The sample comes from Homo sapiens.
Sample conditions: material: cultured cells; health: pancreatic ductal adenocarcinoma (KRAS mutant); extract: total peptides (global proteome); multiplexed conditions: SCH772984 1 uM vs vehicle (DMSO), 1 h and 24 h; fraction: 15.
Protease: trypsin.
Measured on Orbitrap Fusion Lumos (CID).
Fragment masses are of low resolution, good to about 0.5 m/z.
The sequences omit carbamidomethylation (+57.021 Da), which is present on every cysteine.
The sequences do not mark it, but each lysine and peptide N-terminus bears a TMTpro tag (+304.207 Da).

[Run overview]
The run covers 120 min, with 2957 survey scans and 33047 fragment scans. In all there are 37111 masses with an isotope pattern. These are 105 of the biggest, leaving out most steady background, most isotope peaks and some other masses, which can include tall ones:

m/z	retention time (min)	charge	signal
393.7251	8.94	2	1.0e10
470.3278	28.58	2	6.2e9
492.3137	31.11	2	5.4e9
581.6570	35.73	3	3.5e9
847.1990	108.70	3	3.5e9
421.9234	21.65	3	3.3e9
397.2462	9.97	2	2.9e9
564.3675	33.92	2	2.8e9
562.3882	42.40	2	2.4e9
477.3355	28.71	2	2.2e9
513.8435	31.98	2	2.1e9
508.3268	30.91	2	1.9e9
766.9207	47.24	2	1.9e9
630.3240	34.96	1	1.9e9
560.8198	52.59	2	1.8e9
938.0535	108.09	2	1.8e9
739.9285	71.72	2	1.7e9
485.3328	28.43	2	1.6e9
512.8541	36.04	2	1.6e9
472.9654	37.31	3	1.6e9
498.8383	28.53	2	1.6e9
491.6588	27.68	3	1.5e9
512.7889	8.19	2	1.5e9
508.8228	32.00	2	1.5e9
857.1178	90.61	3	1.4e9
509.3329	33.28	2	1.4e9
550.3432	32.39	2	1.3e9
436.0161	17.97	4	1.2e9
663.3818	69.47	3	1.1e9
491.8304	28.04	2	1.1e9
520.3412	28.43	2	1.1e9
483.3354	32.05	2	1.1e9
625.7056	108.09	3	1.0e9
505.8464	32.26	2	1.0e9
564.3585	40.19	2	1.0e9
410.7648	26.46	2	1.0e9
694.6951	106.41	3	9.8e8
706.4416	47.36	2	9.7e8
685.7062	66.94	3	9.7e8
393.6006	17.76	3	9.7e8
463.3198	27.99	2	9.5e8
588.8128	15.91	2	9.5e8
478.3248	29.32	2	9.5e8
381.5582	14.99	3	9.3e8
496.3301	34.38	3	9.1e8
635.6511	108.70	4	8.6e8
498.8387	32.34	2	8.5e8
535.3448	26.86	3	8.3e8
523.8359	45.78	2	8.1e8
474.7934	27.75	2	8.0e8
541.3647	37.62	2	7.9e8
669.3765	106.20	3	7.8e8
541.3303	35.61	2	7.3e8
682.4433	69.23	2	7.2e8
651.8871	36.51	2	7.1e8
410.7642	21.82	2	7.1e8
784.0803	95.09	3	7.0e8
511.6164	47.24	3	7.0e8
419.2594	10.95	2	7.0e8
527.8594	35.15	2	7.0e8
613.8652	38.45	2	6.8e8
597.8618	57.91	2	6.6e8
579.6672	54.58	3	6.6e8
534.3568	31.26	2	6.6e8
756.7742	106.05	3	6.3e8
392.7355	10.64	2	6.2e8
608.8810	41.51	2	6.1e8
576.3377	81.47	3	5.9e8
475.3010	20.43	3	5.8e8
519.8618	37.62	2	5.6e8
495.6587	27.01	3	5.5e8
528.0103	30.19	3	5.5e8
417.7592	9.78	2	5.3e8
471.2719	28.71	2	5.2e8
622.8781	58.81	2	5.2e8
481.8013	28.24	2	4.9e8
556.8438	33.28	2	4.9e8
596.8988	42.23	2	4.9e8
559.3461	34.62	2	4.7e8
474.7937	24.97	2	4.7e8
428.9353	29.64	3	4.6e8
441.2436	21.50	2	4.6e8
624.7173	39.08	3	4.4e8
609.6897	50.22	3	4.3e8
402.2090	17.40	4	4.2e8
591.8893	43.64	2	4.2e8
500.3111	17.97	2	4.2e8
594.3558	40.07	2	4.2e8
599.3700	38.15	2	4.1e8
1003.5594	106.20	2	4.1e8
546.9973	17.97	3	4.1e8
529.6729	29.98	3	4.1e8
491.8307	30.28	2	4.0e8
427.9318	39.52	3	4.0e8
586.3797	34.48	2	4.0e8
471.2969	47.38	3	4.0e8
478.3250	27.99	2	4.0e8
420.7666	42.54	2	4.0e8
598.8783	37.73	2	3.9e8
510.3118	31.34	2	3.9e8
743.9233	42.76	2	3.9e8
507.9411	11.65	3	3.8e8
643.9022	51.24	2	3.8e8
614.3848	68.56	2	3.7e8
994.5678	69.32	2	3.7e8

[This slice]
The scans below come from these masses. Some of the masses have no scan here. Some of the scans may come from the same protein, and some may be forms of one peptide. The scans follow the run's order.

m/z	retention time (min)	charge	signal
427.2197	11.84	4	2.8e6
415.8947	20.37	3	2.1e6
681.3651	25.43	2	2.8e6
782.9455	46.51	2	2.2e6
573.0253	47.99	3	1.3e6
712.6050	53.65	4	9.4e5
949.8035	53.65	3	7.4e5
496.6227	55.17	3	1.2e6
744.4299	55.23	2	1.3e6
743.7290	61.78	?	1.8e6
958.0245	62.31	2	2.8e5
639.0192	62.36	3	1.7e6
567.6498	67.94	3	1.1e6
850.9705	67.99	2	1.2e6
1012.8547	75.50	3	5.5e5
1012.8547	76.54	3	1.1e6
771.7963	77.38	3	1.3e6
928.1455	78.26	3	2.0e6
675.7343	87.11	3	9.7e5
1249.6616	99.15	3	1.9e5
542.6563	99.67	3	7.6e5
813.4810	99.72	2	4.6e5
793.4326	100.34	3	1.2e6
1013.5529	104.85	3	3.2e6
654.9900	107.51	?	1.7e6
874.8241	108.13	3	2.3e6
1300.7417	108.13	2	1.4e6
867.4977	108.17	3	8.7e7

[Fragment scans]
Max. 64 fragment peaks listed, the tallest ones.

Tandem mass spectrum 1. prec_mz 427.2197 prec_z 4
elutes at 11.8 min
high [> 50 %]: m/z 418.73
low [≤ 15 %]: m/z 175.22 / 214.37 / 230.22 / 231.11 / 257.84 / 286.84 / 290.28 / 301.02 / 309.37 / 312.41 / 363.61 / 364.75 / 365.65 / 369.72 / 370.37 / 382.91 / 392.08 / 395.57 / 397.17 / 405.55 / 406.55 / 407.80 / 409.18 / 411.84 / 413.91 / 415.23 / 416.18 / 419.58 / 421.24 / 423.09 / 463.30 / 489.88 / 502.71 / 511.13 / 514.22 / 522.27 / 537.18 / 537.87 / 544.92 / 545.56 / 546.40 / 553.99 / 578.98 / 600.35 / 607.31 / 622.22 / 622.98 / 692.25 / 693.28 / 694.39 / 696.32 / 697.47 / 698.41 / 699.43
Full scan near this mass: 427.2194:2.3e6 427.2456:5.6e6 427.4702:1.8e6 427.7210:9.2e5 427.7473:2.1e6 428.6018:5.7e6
Peptide call: GTHQLYSTSHDR - secure, 99%
Source protein: U3 small nucleolar RNA-interacting protein 2 (RRP9, O43818)
Annotated peaks: y8(2+) at 489.88, b7(2+) at 546.40, y9(2+) at 553.99, y10(2+) at 622.22

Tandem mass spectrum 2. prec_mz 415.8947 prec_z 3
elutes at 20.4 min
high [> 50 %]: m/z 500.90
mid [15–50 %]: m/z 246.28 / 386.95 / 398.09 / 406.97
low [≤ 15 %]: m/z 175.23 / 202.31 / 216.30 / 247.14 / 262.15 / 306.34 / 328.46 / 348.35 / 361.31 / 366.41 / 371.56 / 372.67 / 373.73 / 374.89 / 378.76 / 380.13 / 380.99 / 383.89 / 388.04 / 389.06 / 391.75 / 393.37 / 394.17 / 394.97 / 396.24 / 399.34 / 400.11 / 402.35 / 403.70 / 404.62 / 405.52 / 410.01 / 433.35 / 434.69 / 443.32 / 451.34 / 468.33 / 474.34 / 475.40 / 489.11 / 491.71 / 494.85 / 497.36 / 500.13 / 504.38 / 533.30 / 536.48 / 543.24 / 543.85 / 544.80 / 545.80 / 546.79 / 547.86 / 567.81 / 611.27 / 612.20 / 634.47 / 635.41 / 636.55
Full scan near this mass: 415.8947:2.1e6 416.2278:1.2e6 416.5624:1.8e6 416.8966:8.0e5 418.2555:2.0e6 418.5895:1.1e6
Peptide call: QAMHLDAR - secure, 99%
Source protein: Regulator of nonsense transcripts 2 (UPF2, Q9HAU5)
Annotated peaks: y1 at 175.23, y2 at 246.28, y5(2+) at 306.34, y3 at 361.31, b4(2+) at 386.95, prec-H2O(3+) at 410.01, b1 at 433.35, b5(2+) at 443.32, y4 at 474.34, y4 M+1 at 475.40, b6(2+) at 500.90, b2 at 504.38, b3 at 635.41, b3 M+1 at 636.55

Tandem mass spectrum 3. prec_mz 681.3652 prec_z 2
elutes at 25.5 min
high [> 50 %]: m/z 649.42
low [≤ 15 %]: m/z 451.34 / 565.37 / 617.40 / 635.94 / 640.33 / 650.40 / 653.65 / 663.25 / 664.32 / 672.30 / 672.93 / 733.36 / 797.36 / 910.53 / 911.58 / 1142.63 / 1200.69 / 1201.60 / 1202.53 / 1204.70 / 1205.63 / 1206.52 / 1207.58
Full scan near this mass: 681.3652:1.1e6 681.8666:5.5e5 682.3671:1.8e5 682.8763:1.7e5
Peptide call: no confident match

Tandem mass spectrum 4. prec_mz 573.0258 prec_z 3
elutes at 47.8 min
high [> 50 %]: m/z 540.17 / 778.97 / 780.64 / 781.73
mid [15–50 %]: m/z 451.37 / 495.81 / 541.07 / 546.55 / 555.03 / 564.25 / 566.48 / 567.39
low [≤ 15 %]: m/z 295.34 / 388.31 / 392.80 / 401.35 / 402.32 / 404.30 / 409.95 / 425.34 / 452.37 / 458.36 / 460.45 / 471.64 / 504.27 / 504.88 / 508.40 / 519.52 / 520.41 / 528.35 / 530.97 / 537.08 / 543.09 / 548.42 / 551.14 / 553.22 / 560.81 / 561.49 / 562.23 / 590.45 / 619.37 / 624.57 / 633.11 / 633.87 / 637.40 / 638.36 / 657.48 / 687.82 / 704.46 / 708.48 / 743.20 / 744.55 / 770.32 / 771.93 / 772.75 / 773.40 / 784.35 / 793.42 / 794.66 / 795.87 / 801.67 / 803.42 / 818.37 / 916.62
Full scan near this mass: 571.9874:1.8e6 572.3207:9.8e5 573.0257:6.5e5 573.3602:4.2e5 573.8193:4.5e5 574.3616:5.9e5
Peptide call: VGENVLPPKR - probable, 90%
Source protein: Protein PRRC2C (PRRC2C, Q9Y520)
Annotated peaks: b1 at 404.30, y7(2+) at 564.25, y9(2+) at 657.48, y4 at 801.67, b6 at 916.62

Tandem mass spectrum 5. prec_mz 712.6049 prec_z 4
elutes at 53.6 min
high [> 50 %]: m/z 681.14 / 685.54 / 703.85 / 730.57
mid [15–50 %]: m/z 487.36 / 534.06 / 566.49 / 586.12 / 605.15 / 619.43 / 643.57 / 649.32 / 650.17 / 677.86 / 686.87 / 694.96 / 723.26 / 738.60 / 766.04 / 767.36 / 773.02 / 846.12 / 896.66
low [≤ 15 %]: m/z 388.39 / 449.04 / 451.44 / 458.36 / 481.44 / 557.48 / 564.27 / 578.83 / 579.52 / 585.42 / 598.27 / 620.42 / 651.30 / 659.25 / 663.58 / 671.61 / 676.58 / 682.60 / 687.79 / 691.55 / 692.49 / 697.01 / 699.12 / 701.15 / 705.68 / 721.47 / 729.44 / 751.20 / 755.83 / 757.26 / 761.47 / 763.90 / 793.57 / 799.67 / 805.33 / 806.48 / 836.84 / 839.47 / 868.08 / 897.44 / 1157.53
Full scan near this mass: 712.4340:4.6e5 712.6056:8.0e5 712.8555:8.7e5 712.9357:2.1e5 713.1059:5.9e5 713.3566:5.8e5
Peptide call: YGLEECTCASSDGKDDK - secure, 99%
Source protein: Disintegrin and metalloproteinase domain-containing protein 10 (ADAM10, O14672)
Annotated peaks: y1 at 451.44, y4(2+) at 557.48, y2 at 566.49, y5(2+) at 586.12, y11(3+) at 598.27, y6(2+) at 643.57, b8(2+) at 659.25, y3-H2O at 663.58, b9(2+) at 694.96, b10-H2O(2+) at 729.44, y8(2+) at 730.57, b10(2+) at 738.60, y9(2+) at 766.04, b4 at 767.36, b11-H2O(2+) at 773.02, b12(2+) at 839.47, y10(2+) at 846.12, b13(2+) at 868.08, b5 or y11(2+) at 896.66, b7 at 1157.53

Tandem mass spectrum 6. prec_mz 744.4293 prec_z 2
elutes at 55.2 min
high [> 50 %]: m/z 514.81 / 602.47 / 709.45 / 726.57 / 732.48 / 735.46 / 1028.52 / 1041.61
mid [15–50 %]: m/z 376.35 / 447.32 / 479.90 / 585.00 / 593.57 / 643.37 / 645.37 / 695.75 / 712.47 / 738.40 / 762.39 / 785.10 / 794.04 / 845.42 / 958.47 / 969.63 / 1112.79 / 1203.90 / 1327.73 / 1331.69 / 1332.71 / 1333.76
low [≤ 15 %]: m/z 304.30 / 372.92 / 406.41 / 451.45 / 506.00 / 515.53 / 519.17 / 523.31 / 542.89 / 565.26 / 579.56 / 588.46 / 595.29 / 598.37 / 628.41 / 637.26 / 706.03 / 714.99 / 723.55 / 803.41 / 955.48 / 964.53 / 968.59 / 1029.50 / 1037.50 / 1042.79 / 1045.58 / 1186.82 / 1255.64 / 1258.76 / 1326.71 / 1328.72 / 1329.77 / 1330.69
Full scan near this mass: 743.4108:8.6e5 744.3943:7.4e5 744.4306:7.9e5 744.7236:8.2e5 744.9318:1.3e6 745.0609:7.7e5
Peptide call: AAPVSCFK - probable, 95%
Source protein: Lethal(3)malignant brain tumor-like protein 2 (L3MBTL2, Q969R5)
Annotated peaks: b1 at 376.35, b2 at 447.32, y1 at 451.45, y2 at 598.37, b4 at 643.37, b5-H2O at 712.47, prec-H2O(2+) at 735.46, y4 at 845.42, b7 at 1037.50, y6 at 1041.61, y6 M+1 at 1042.79, y7 at 1112.79

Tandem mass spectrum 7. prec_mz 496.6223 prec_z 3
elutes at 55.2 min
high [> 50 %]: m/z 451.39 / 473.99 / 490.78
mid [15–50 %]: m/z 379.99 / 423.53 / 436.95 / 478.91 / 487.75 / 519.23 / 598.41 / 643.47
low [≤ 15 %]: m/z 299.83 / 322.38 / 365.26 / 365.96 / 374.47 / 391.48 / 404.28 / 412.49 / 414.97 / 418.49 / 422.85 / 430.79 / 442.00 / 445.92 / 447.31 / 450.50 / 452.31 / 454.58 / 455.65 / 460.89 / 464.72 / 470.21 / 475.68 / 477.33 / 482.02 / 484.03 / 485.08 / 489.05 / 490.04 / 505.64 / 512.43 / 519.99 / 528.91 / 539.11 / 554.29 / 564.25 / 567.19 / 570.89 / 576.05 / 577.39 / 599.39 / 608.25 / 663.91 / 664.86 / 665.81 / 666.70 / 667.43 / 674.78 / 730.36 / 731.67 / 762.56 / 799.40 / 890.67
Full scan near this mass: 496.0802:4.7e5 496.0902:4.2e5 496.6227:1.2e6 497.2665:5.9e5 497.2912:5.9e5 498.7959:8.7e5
The same neutral mass as scan 6, at another charge and at about the same time. Recurring here: that scan's b2, b4, y1 and y2.
Peptide call: AAPVSCFK - probable, 95%
Source protein: Lethal(3)malignant brain tumor-like protein 2 (L3MBTL2, Q969R5)
Annotated peaks: y2(2+) at 299.83, b5(2+) at 365.96, y3(2+) at 379.99, y4(2+) at 423.53, b6-H2O(2+) at 436.95, b6(2+) at 445.92, b2 at 447.31, y1 at 451.39, y1 M+1 at 452.31, prec-H2O(3+) at 490.78, b7(2+) at 519.23, y2 at 598.41, y2 M+1 at 599.39, b4 at 643.47, b5 at 730.36

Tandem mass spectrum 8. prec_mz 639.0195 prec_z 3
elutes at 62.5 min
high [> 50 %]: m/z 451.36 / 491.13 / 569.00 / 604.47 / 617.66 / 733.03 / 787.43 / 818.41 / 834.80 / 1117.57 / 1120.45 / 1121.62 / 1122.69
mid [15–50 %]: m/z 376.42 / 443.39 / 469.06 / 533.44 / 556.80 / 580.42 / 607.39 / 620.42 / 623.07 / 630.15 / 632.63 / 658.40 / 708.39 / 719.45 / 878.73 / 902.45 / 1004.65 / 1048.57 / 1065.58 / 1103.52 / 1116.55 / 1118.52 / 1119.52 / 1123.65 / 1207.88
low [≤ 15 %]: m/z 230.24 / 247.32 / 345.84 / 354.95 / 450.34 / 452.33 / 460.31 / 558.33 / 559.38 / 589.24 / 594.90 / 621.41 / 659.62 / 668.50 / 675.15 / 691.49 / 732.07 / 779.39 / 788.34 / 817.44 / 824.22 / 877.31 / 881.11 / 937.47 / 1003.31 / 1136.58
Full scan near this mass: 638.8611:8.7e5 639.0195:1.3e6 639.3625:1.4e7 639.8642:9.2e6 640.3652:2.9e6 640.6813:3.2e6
Peptide call: ENFELQAAQEK - secure, 99%
Source protein: Ankyrin repeat domain-containing protein 17 (ANKRD17, O75179)
Annotated peaks: y3-H2O(2+) at 345.84, y3(2+) at 354.95, y1 at 451.36, y1 M+1 at 452.33, b5-H2O(2+) at 460.31, b6(2+) at 533.44, b7(2+) at 569.00, y2 at 580.42, b8(2+) at 604.47, b9(2+) at 668.50, y3-NH3 at 691.49, y3 at 708.39, b10(2+) at 733.03, y4 at 779.39, b4 at 824.22, b5 at 937.47, b6 at 1065.58, b7 at 1136.58

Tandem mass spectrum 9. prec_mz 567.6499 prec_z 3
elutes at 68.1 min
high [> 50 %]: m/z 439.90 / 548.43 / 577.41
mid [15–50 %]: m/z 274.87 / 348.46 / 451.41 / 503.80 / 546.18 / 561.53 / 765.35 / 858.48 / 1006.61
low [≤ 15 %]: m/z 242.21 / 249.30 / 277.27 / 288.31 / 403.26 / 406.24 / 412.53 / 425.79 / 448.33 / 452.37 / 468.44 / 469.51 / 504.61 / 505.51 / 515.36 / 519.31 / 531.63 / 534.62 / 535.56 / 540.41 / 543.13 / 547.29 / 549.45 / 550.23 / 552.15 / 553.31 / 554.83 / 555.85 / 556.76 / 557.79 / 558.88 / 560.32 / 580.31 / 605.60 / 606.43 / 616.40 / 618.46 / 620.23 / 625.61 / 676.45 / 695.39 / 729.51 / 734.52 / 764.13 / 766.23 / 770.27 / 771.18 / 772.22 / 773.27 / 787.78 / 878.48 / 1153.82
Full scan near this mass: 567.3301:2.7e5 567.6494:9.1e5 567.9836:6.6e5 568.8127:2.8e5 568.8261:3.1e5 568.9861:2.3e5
Peptide call: SDEELQFPK - secure, 98%
Source protein: Protein spire homolog 1 (SPIRE1, Q08AE8)
Annotated peaks: y2(2+) at 274.87, y3(2+) at 348.46, y4(2+) at 412.53, b5(2+) at 439.90, y1 at 451.41, y1 M+1 at 452.37, b6(2+) at 503.80, y2 at 548.43, y2 M+1 at 549.45, b7(2+) at 577.41, y3 at 695.39, b4 at 765.35, b4 M+1 at 766.23, b5 at 878.48, b6 at 1006.61, b7 at 1153.82

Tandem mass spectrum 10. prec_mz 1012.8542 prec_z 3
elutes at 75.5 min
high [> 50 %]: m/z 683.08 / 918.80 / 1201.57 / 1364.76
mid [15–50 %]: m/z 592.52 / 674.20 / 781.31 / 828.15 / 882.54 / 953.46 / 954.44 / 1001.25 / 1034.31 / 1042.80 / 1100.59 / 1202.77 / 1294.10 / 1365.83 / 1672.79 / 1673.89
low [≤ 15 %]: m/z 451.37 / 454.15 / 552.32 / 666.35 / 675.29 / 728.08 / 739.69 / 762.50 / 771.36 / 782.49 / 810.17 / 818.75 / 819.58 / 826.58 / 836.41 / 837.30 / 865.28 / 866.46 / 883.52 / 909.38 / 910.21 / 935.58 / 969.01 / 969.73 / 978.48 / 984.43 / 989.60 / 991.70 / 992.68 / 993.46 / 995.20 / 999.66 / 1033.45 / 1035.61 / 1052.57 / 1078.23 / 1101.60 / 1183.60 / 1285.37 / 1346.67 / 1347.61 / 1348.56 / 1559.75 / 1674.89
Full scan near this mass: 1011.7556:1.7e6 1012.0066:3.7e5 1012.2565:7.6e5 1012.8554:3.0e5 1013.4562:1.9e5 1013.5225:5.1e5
Peptide call: ESVTDYTTPSSSLPNTVATN[Deamidated]NTK - favoured, 80% / ESVTDYTTPSSSLPNTVATNN[Deamidated]TK - outside chance, 20%
Positional isomers that this scan does not fully resolve.
Source protein: Protein PRRC2C (PRRC2C, Q9Y520)
Annotated peaks, taking the likeliest candidate: y1 at 451.37, y2 at 552.32, y3 at 666.35, y10(2+) at 683.08, b11-H2O(2+) at 728.08, y11(2+) at 739.69, b12-H2O(2+) at 771.36, y4 at 781.31, y4 M+1 at 782.49, y13(2+) at 826.58, b13-H2O(2+) at 828.15, b5 at 836.41, b13(2+) at 837.30, y5 at 882.54, y5 M+1 at 883.52, y15(2+) at 918.80, y6-H2O at 935.58, y6 at 953.46, y6 M+1 at 954.44, y16(2+) at 969.01, b16(2+) at 993.46, b6 at 999.66, b17-H2O(2+) at 1033.45, y7-NH3 at 1035.61, b17(2+) at 1042.80, y7 at 1052.57, b18(2+) at 1078.23, b7 at 1100.59, b7 M+1 at 1101.60, b8-H2O at 1183.60, b8 at 1201.57, b22(2+) at 1294.10, y10-H2O at 1346.67, y10 at 1364.76, y10 M+1 at 1365.83, b12 at 1559.75, b13 at 1672.79, b13 M+1 at 1673.89

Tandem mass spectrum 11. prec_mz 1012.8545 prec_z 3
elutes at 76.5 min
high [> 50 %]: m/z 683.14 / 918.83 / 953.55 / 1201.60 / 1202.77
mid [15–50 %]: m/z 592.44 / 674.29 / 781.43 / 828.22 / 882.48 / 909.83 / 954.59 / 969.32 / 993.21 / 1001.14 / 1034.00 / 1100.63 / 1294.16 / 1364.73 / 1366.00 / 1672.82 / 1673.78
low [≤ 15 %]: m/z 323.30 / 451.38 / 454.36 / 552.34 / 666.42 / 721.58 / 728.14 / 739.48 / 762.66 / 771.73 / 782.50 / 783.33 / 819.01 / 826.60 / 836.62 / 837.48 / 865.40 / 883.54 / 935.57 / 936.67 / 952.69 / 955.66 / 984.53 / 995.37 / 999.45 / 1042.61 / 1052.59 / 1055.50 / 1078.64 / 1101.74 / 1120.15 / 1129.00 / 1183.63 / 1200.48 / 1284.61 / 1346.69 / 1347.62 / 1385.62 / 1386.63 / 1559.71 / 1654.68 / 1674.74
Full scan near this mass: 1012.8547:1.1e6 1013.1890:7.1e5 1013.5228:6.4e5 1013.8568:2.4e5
Peptide call: ESVTDYTTPSSSLPNTVATN[Deamidated]NTK - favoured, 80% / ESVTDYTTPSSSLPNTVATNN[Deamidated]TK - outside chance, 20%
Positional isomers that this scan does not fully resolve.
Source protein: Protein PRRC2C (PRRC2C, Q9Y520)
Annotated peaks, taking the likeliest candidate: y1 at 451.38, y2 at 552.34, a3 at 592.44, y3 at 666.42, y10(2+) at 683.14, b4 at 721.58, y11(2+) at 739.48, y4 at 781.43, y4 M+1 at 782.50, y13(2+) at 826.60, b13-H2O(2+) at 828.22, y5-NH3 at 865.40, y5 at 882.48, y5 M+1 at 883.54, y15(2+) at 918.83, y6-H2O at 935.57, y6-H2O M+1 at 936.67, y6 at 953.55, y6 M+1 at 954.59, y16(2+) at 969.32, b16(2+) at 993.21, b6 at 999.45, b17-H2O(2+) at 1034.00, b17(2+) at 1042.61, y7 at 1052.59, b7 at 1100.63, b7 M+1 at 1101.74, b19(2+) at 1129.00, b8-H2O at 1183.63, b8 at 1201.60, b8 M+1 at 1202.77, b22-H2O(2+) at 1284.61, y10-H2O at 1346.69, y10-H2O M+1 at 1347.62, y10 at 1364.73, b10 at 1385.62, b12 at 1559.71, b13 at 1672.82, b13 M+1 at 1673.78

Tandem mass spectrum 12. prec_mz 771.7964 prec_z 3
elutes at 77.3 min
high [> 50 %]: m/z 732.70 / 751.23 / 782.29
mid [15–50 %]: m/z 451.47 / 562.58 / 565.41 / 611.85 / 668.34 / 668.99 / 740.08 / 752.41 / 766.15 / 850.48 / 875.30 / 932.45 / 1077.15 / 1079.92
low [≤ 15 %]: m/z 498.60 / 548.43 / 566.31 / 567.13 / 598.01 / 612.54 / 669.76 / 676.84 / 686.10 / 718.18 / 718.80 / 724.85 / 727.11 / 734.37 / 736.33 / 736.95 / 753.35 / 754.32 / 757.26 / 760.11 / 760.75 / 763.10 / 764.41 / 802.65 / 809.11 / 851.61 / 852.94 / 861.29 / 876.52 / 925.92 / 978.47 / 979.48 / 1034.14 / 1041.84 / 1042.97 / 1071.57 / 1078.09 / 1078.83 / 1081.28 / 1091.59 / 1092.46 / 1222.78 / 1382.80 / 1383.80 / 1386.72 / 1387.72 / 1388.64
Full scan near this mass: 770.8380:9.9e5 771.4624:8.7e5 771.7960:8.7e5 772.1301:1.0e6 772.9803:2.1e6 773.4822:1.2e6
Peptide call: KEEQVIQVWNK - secure, 99%
Source protein: Protein PRRC2C (PRRC2C, Q9Y520)
Annotated peaks: y1 at 451.47, b4(2+) at 562.58, y2 at 565.41, y2 M+1 at 566.31, b5(2+) at 611.85, b6(2+) at 668.34, b7(2+) at 732.70, y3-NH3 at 734.37, y3 at 751.23, y3 M+1 at 752.41, prec-H2O(3+) at 766.15, b8(2+) at 782.29, y4 at 850.48, y4 M+1 at 851.61, b9(2+) at 875.30, b10(2+) at 932.45, y5 at 978.47, y5 M+1 at 979.48, y6 at 1091.59, b5 at 1222.78

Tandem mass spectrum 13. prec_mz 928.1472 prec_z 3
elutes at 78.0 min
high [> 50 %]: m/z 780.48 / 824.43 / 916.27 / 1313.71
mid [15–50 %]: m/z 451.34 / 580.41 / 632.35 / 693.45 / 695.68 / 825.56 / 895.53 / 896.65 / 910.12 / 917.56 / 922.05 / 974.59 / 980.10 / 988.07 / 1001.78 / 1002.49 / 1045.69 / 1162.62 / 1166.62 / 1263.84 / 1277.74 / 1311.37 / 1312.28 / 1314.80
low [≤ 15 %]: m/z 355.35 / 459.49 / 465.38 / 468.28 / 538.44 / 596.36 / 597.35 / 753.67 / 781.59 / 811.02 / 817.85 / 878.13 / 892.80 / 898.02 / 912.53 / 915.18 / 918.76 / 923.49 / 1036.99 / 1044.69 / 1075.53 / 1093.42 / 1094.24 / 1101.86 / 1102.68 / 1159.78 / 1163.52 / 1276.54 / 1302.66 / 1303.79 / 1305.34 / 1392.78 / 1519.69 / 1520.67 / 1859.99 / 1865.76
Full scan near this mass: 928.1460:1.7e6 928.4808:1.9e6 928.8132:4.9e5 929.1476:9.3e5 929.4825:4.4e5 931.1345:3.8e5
Peptide call: CMVEVPQELETSTGHSLEK - secure, 99%
Source protein: Leucine-rich repeat flightless-interacting protein 1 (LRRFIP1, Q32MZ4)
Annotated peaks: y1 at 451.34, y5(2+) at 459.49, b1 or y10(3+) at 465.38, y7(2+) at 538.44, y2 at 580.41, b2 at 596.36, y9(2+) at 632.35, y3 at 693.45, b9(2+) at 695.68, y11(2+) at 753.67, y4 at 780.48, y4 M+1 at 781.59, b11(2+) at 811.02, y12(2+) at 817.85, b4 at 824.43, b4 M+1 at 825.56, a5 at 895.53, y5 at 917.56, b5 at 923.49, y6 at 974.59, y15(2+) at 980.10, b16-NH3(2+) or b16-H2O(2+) at 1036.99, y16(2+) at 1044.69, b16(2+) at 1045.69, y7 at 1075.53, y17(2+) at 1094.24, y18(2+) at 1159.78, y8 at 1162.62, y8 M+1 at 1163.52, b18(2+) at 1166.62, y9 at 1263.84, b8 at 1277.74, y10 at 1392.78, b10 at 1519.69, b10 M+1 at 1520.67, y14 at 1859.99

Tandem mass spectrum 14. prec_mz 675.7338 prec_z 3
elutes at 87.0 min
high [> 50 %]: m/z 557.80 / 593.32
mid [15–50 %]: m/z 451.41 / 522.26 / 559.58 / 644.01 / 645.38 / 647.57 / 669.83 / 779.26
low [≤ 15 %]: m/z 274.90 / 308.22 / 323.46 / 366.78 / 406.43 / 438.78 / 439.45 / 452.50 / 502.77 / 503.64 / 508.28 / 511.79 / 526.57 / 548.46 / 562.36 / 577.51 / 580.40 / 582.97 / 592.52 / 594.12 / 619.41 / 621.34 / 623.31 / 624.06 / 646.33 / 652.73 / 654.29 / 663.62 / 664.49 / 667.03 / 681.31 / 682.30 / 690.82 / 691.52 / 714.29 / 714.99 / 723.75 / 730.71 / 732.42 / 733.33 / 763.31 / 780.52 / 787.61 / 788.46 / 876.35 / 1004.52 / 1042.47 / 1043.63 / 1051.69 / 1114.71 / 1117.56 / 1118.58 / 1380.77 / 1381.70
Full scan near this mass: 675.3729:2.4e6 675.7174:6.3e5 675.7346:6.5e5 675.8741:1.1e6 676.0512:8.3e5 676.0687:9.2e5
Peptide call: TPPYLQLQVTEK - probable, 90%
Source protein: Laminin subunit alpha-5 (LAMA5, O15230)
Annotated peaks: b1 at 406.43, y1 at 451.41, y1 M+1 at 452.50, b7(2+) at 559.58, y2-H2O at 562.36, y2 at 580.40, prec-H2O(3+) at 669.83, y3 at 681.31, y3 M+1 at 682.30, b10(2+) at 723.75, b11-H2O(2+) at 779.26, y4 at 780.52, b6 at 1004.52, b7 at 1117.56

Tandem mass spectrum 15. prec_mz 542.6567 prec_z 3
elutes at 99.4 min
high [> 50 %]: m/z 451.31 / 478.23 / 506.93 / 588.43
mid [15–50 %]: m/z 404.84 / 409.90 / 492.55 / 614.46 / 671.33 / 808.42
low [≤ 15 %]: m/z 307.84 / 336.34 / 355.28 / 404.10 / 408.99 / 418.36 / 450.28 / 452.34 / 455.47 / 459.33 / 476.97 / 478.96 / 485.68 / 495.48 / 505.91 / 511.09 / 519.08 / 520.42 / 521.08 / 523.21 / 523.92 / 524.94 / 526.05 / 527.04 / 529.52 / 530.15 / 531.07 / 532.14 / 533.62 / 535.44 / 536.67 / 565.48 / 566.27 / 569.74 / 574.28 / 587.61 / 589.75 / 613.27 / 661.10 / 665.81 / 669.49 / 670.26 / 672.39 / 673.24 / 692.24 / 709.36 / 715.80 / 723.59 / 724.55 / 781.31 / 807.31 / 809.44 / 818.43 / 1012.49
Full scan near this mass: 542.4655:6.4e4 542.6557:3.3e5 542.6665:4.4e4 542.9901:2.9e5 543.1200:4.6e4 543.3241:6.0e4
Peptide call: LQYVFGYK - secure, 99%
Source protein: Non-structural maintenance of chromosomes element 3 homolog (NSMCE3, Q96MG7)
Annotated peaks: b4(2+) at 404.84, y4(2+) at 409.90, y1 at 451.31, y1 M+1 at 452.34, y5(2+) at 459.33, b5(2+) at 478.23, b6(2+) at 506.93, b7(2+) at 588.43, y2 at 614.46, y3 at 671.33, y3 M+1 at 672.39, b3 at 709.36, b4 at 808.42, b4 M+1 at 809.44, y4 at 818.43, b6 at 1012.49

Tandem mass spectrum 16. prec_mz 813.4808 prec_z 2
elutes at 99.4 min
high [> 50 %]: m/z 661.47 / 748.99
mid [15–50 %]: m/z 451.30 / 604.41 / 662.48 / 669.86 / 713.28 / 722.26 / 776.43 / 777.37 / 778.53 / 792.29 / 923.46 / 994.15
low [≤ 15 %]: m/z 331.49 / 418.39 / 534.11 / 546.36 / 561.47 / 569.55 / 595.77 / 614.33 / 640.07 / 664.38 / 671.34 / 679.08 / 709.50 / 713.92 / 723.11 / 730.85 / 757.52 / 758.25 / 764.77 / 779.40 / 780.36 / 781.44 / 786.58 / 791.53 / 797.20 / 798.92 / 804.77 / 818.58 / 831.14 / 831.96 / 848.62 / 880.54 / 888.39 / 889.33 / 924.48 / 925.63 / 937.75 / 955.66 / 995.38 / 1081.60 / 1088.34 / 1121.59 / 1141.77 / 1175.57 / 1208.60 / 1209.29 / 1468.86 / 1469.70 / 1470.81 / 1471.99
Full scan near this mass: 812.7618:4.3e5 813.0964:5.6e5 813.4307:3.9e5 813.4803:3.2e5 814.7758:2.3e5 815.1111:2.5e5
The same neutral mass as scan 15, at another charge and at about the same time. Recurring here: that scan's b3, y1, y2, y3 and y4.
Peptide call: LQYVFGYK - secure, 99%
Source protein: Non-structural maintenance of chromosomes element 3 homolog (NSMCE3, Q96MG7)
Annotated peaks: b1 at 418.39, y1 at 451.30, b2 at 546.36, y2 at 614.33, y3 at 671.34, b3 at 709.50, b4-NH3 at 791.53, prec-H2O(2+) at 804.77, y4 at 818.58, b5-H2O at 937.75, b5 at 955.66, b7 at 1175.57, y7 at 1208.60

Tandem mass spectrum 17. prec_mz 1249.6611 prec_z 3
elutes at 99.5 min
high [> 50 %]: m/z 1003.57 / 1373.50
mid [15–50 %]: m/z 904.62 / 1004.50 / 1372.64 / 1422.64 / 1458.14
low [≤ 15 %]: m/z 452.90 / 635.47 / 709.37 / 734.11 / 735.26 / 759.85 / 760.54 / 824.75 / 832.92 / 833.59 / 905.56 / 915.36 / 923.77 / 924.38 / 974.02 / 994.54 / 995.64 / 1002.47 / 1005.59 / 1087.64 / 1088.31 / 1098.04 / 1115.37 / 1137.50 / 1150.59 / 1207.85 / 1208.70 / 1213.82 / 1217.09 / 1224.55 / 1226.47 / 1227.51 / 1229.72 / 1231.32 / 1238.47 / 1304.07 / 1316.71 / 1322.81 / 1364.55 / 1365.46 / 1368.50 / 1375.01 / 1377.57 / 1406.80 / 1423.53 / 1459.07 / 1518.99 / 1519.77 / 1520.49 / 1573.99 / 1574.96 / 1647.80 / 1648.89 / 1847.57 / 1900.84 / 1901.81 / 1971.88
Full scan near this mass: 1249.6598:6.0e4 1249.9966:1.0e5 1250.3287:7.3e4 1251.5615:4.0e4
Peptide call: SNEVVAVPTN[Deamidated]GTVNNVAQEPVNTLGDISGNK - probable, 95%
Source protein: Protein PRRC2C (PRRC2C, Q9Y520)
Annotated peaks: b3 at 635.47, y4 at 709.37, y12(2+) at 759.85, b5 at 833.59, b6 at 904.62, b6 M+1 at 905.56, y15(2+) at 924.38, y7 at 994.54, y7 M+1 at 995.64, b7 at 1003.57, b7 M+1 at 1004.50, y18(2+) at 1087.64, b19(2+) at 1115.37, y19(2+) at 1137.50, b10 at 1316.71, y10 at 1322.81, y24-NH3(2+) at 1364.55, y24(2+) at 1372.64, y25(2+) at 1422.64, y26(2+) at 1458.14, y12 at 1518.99, b27(2+) at 1519.77, b13 at 1573.99, b13 M+1 at 1574.96, y13 at 1647.80, b30(2+) at 1648.89, b16 at 1900.84

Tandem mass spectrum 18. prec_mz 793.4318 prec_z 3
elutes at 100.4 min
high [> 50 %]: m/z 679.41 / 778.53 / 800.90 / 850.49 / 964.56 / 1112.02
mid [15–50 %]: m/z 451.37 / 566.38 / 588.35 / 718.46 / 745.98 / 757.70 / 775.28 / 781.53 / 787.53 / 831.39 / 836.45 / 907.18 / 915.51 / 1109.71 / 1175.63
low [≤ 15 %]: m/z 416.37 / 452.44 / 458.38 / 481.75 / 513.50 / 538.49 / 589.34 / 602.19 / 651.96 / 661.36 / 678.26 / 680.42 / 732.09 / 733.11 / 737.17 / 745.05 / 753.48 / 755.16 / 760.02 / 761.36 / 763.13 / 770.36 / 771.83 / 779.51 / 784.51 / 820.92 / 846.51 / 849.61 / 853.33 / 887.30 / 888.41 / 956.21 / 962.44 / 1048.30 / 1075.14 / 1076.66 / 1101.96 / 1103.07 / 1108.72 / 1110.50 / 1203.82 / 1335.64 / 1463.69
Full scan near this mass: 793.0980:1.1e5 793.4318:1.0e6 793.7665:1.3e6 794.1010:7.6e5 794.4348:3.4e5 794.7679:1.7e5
Peptide call: GLNELMNVCQHVLDK - secure, 99%
Source protein: DNA-directed RNA polymerases I and III subunit RPAC2 (POLR1D, P0DPB6)
Annotated peaks: y1 at 451.37, y1 M+1 at 452.44, y5(2+) at 458.38, y2 at 566.38, b8(2+) at 588.35, y7(2+) at 602.19, y8(2+) at 651.96, y3-H2O at 661.36, y3 at 679.41, y3 M+1 at 680.42, b4 at 718.46, y4 at 778.53, y4 M+1 at 779.51, prec-H2O(3+) at 787.53, b11(2+) at 800.90, b5 or y11(2+) at 831.39, b12(2+) at 850.49, b13(2+) at 907.18, y5 at 915.51, b6 at 962.44, b14(2+) at 964.56, b7 at 1076.66, b8 at 1175.63, b9 at 1335.64, b10 at 1463.69

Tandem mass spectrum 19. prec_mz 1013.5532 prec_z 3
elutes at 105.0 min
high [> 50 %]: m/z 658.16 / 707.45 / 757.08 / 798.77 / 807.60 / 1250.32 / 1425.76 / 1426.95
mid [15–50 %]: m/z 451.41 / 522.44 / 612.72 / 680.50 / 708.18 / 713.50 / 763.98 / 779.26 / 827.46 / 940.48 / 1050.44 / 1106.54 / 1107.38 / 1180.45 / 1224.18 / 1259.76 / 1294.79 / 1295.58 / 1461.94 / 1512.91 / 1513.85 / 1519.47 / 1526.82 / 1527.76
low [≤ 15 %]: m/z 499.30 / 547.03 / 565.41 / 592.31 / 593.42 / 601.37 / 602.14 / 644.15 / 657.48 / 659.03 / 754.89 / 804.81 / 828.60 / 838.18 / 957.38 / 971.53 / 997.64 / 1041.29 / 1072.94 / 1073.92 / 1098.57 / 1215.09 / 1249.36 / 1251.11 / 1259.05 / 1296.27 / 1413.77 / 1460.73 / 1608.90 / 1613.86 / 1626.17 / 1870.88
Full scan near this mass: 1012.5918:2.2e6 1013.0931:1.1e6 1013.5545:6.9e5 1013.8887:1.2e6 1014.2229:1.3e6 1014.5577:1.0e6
Peptide call: GHQLSITCLVVTPDDSAIFSAAK - secure, 99%
Source protein: U3 small nucleolar RNA-interacting protein 2 (RRP9, O43818)
Annotated peaks: y1 at 451.41, b2 at 499.30, y2 at 522.44, b8(2+) at 601.37, b9(2+) at 658.16, y4 at 680.50, b10(2+) at 707.45, y11(2+) at 713.50, y12-H2O(2+) at 754.89, b11(2+) at 757.08, y12(2+) at 763.98, b12(2+) at 807.60, y5 or b5 at 827.46, b6 or y6 at 940.48, y17(2+) or b17(2+) at 1050.44, y8 at 1098.57, y18(2+) or b18(2+) at 1106.54, b19(2+) at 1180.45, b21-H2O(2+) at 1250.32, b21(2+) at 1259.05, b22(2+) at 1294.79, b10 at 1413.77, y11 at 1425.76, y11 M+1 at 1426.95, b11 at 1512.91, b11 M+1 at 1513.85, y12 at 1526.82, y12 M+1 at 1527.76, b12 at 1613.86

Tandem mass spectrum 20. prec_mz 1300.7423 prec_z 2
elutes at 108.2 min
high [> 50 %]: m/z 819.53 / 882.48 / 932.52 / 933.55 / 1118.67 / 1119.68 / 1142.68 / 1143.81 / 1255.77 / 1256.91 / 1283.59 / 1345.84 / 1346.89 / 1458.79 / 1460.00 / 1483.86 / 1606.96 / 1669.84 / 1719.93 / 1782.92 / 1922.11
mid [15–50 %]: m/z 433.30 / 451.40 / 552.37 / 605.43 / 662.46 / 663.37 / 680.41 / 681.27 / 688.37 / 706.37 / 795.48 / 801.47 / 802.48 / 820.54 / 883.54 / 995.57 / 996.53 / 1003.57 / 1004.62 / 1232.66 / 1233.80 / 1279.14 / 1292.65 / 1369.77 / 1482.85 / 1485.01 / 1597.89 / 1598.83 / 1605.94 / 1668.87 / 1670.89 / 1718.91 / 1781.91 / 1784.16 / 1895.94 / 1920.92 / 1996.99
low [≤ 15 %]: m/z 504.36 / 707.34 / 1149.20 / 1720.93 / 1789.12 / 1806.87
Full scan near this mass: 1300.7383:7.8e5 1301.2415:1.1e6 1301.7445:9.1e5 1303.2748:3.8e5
Peptide call: QATTIIADNIIFLSDQTK - secure, 99%
Source protein: Single-stranded DNA-binding protein, mitochondrial (SSBP1, Q04837)
Annotated peaks: b1 at 433.30, y1 at 451.40, b2 at 504.36, y2 at 552.37, b3 at 605.43, y3-H2O at 662.46, y3-NH3 at 663.37, y3 at 680.41, y3 M+1 at 681.27, b4-H2O at 688.37, b4 at 706.37, b4 M+1 at 707.34, y4 at 795.48, b5-H2O at 801.47, b5 at 819.53, b5 M+1 at 820.54, y5 at 882.48, y5 M+1 at 883.54, b6 at 932.52, y6 at 995.57, b7 at 1003.57, b7 M+1 at 1004.62, b8 at 1118.67, b8 M+1 at 1119.68, y7 at 1142.68, b9 at 1232.66, y8 at 1255.77, b10 at 1345.84, b11 at 1458.79, y10 at 1482.85, y11 at 1597.89, b12 at 1605.94, y12 at 1668.87, b13 at 1718.91, y13 at 1781.91, b15 at 1920.92

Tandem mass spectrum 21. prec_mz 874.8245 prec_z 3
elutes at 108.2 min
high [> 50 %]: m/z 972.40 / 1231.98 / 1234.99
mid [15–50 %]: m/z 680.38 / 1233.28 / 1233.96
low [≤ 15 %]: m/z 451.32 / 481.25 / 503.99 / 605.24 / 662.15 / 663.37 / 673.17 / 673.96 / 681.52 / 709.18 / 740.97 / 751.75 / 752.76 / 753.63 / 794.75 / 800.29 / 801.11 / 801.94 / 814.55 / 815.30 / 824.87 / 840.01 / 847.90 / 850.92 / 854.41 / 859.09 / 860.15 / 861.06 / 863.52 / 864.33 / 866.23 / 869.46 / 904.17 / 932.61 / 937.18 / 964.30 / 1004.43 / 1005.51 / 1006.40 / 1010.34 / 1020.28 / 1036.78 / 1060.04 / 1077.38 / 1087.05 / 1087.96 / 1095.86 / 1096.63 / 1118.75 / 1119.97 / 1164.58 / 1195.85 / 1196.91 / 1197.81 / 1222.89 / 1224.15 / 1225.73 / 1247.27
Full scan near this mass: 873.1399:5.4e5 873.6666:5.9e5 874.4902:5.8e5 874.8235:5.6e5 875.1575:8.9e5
Against scan 20, the neutral mass is about 21.98 Da heavier. Shared peaks include that scan's b3, b6, b8, y1 and y3. Shifted by that mass: that scan's y7 to 1164.58.
Peptide call: QATTIIADNIIFLSDQTK with a sodium ion in place of a proton (+21.982 Da); the site is not settled - probable, 90%
Source protein: Single-stranded DNA-binding protein, mitochondrial (SSBP1, Q04837)
Annotated peaks: y1 at 451.32, b3 at 605.24, y3-NH3 at 663.37, y3 at 680.38, y3 M+1 at 681.52, b6 at 932.61, b15(2+) at 972.40, y16(2+) at 1060.04, y17(2+) at 1095.86, b8 at 1118.75, y7 at 1164.58

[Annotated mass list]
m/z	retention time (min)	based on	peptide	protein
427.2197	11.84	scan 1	GTHQLYSTSHDR	RRP9
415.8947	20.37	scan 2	QAMHLDAR	UPF2
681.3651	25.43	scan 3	unknown	-
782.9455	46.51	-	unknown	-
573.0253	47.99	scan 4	VGENVLPPKR	PRRC2C
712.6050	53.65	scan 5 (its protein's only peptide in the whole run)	YGLEECTCASSDGKDDK	ADAM10 (rests on one peptide)
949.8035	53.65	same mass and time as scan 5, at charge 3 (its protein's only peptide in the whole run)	YGLEECTCASSDGKDDK	ADAM10 (rests on one peptide)
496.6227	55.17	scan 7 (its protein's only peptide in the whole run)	AAPVSCFK	L3MBTL2 (rests on one peptide)
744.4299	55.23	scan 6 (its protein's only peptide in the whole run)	AAPVSCFK	L3MBTL2 (rests on one peptide)
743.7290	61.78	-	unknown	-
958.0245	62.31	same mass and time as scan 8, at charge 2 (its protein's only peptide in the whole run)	ENFELQAAQEK	ANKRD17 (rests on one peptide)
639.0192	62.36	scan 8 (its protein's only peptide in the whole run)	ENFELQAAQEK	ANKRD17 (rests on one peptide)
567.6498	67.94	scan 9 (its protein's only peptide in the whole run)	SDEELQFPK	SPIRE1 (rests on one peptide)
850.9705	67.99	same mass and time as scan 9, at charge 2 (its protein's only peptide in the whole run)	SDEELQFPK	SPIRE1 (rests on one peptide)
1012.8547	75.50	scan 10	ESVTDYTTPSSSLPNTVATN[Deamidated]NTK (site uncertain)	PRRC2C
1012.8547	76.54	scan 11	ESVTDYTTPSSSLPNTVATN[Deamidated]NTK (site uncertain)	PRRC2C
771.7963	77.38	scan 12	KEEQVIQVWNK	PRRC2C
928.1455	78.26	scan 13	CMVEVPQELETSTGHSLEK	LRRFIP1
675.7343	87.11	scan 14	TPPYLQLQVTEK	LAMA5
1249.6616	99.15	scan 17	SNEVVAVPTN[Deamidated]GTVNNVAQEPVNTLGDISGNK	PRRC2C
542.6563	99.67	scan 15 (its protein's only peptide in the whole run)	LQYVFGYK	NSMCE3 (rests on one peptide)
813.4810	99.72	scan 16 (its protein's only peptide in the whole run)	LQYVFGYK	NSMCE3 (rests on one peptide)
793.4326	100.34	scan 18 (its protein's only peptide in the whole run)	GLNELMNVCQHVLDK	POLR1D (rests on one peptide)
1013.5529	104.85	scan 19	GHQLSITCLVVTPDDSAIFSAAK	RRP9
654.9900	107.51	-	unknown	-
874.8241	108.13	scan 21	QATTIIADNIIFLSDQTK and a sodium ion in place of a proton (+21.982 Da), position not fixed by the fragments	SSBP1
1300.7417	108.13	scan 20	QATTIIADNIIFLSDQTK	SSBP1
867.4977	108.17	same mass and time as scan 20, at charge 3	QATTIIADNIIFLSDQTK	SSBP1

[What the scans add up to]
- Scans 1 and 19: 2 peptides of U3 small nucleolar RNA-interacting protein 2 (RRP9, O43818). These scans cover residues 144-166 and 252-263 of its 475 residues.
- Scans 4, 10, 11, 12 and 17: 4 peptides of Protein PRRC2C (PRRC2C, Q9Y520). These scans cover residues 1449-1479, 1527-1536, 1701-1711 and 2185-2207 of its 2896 residues.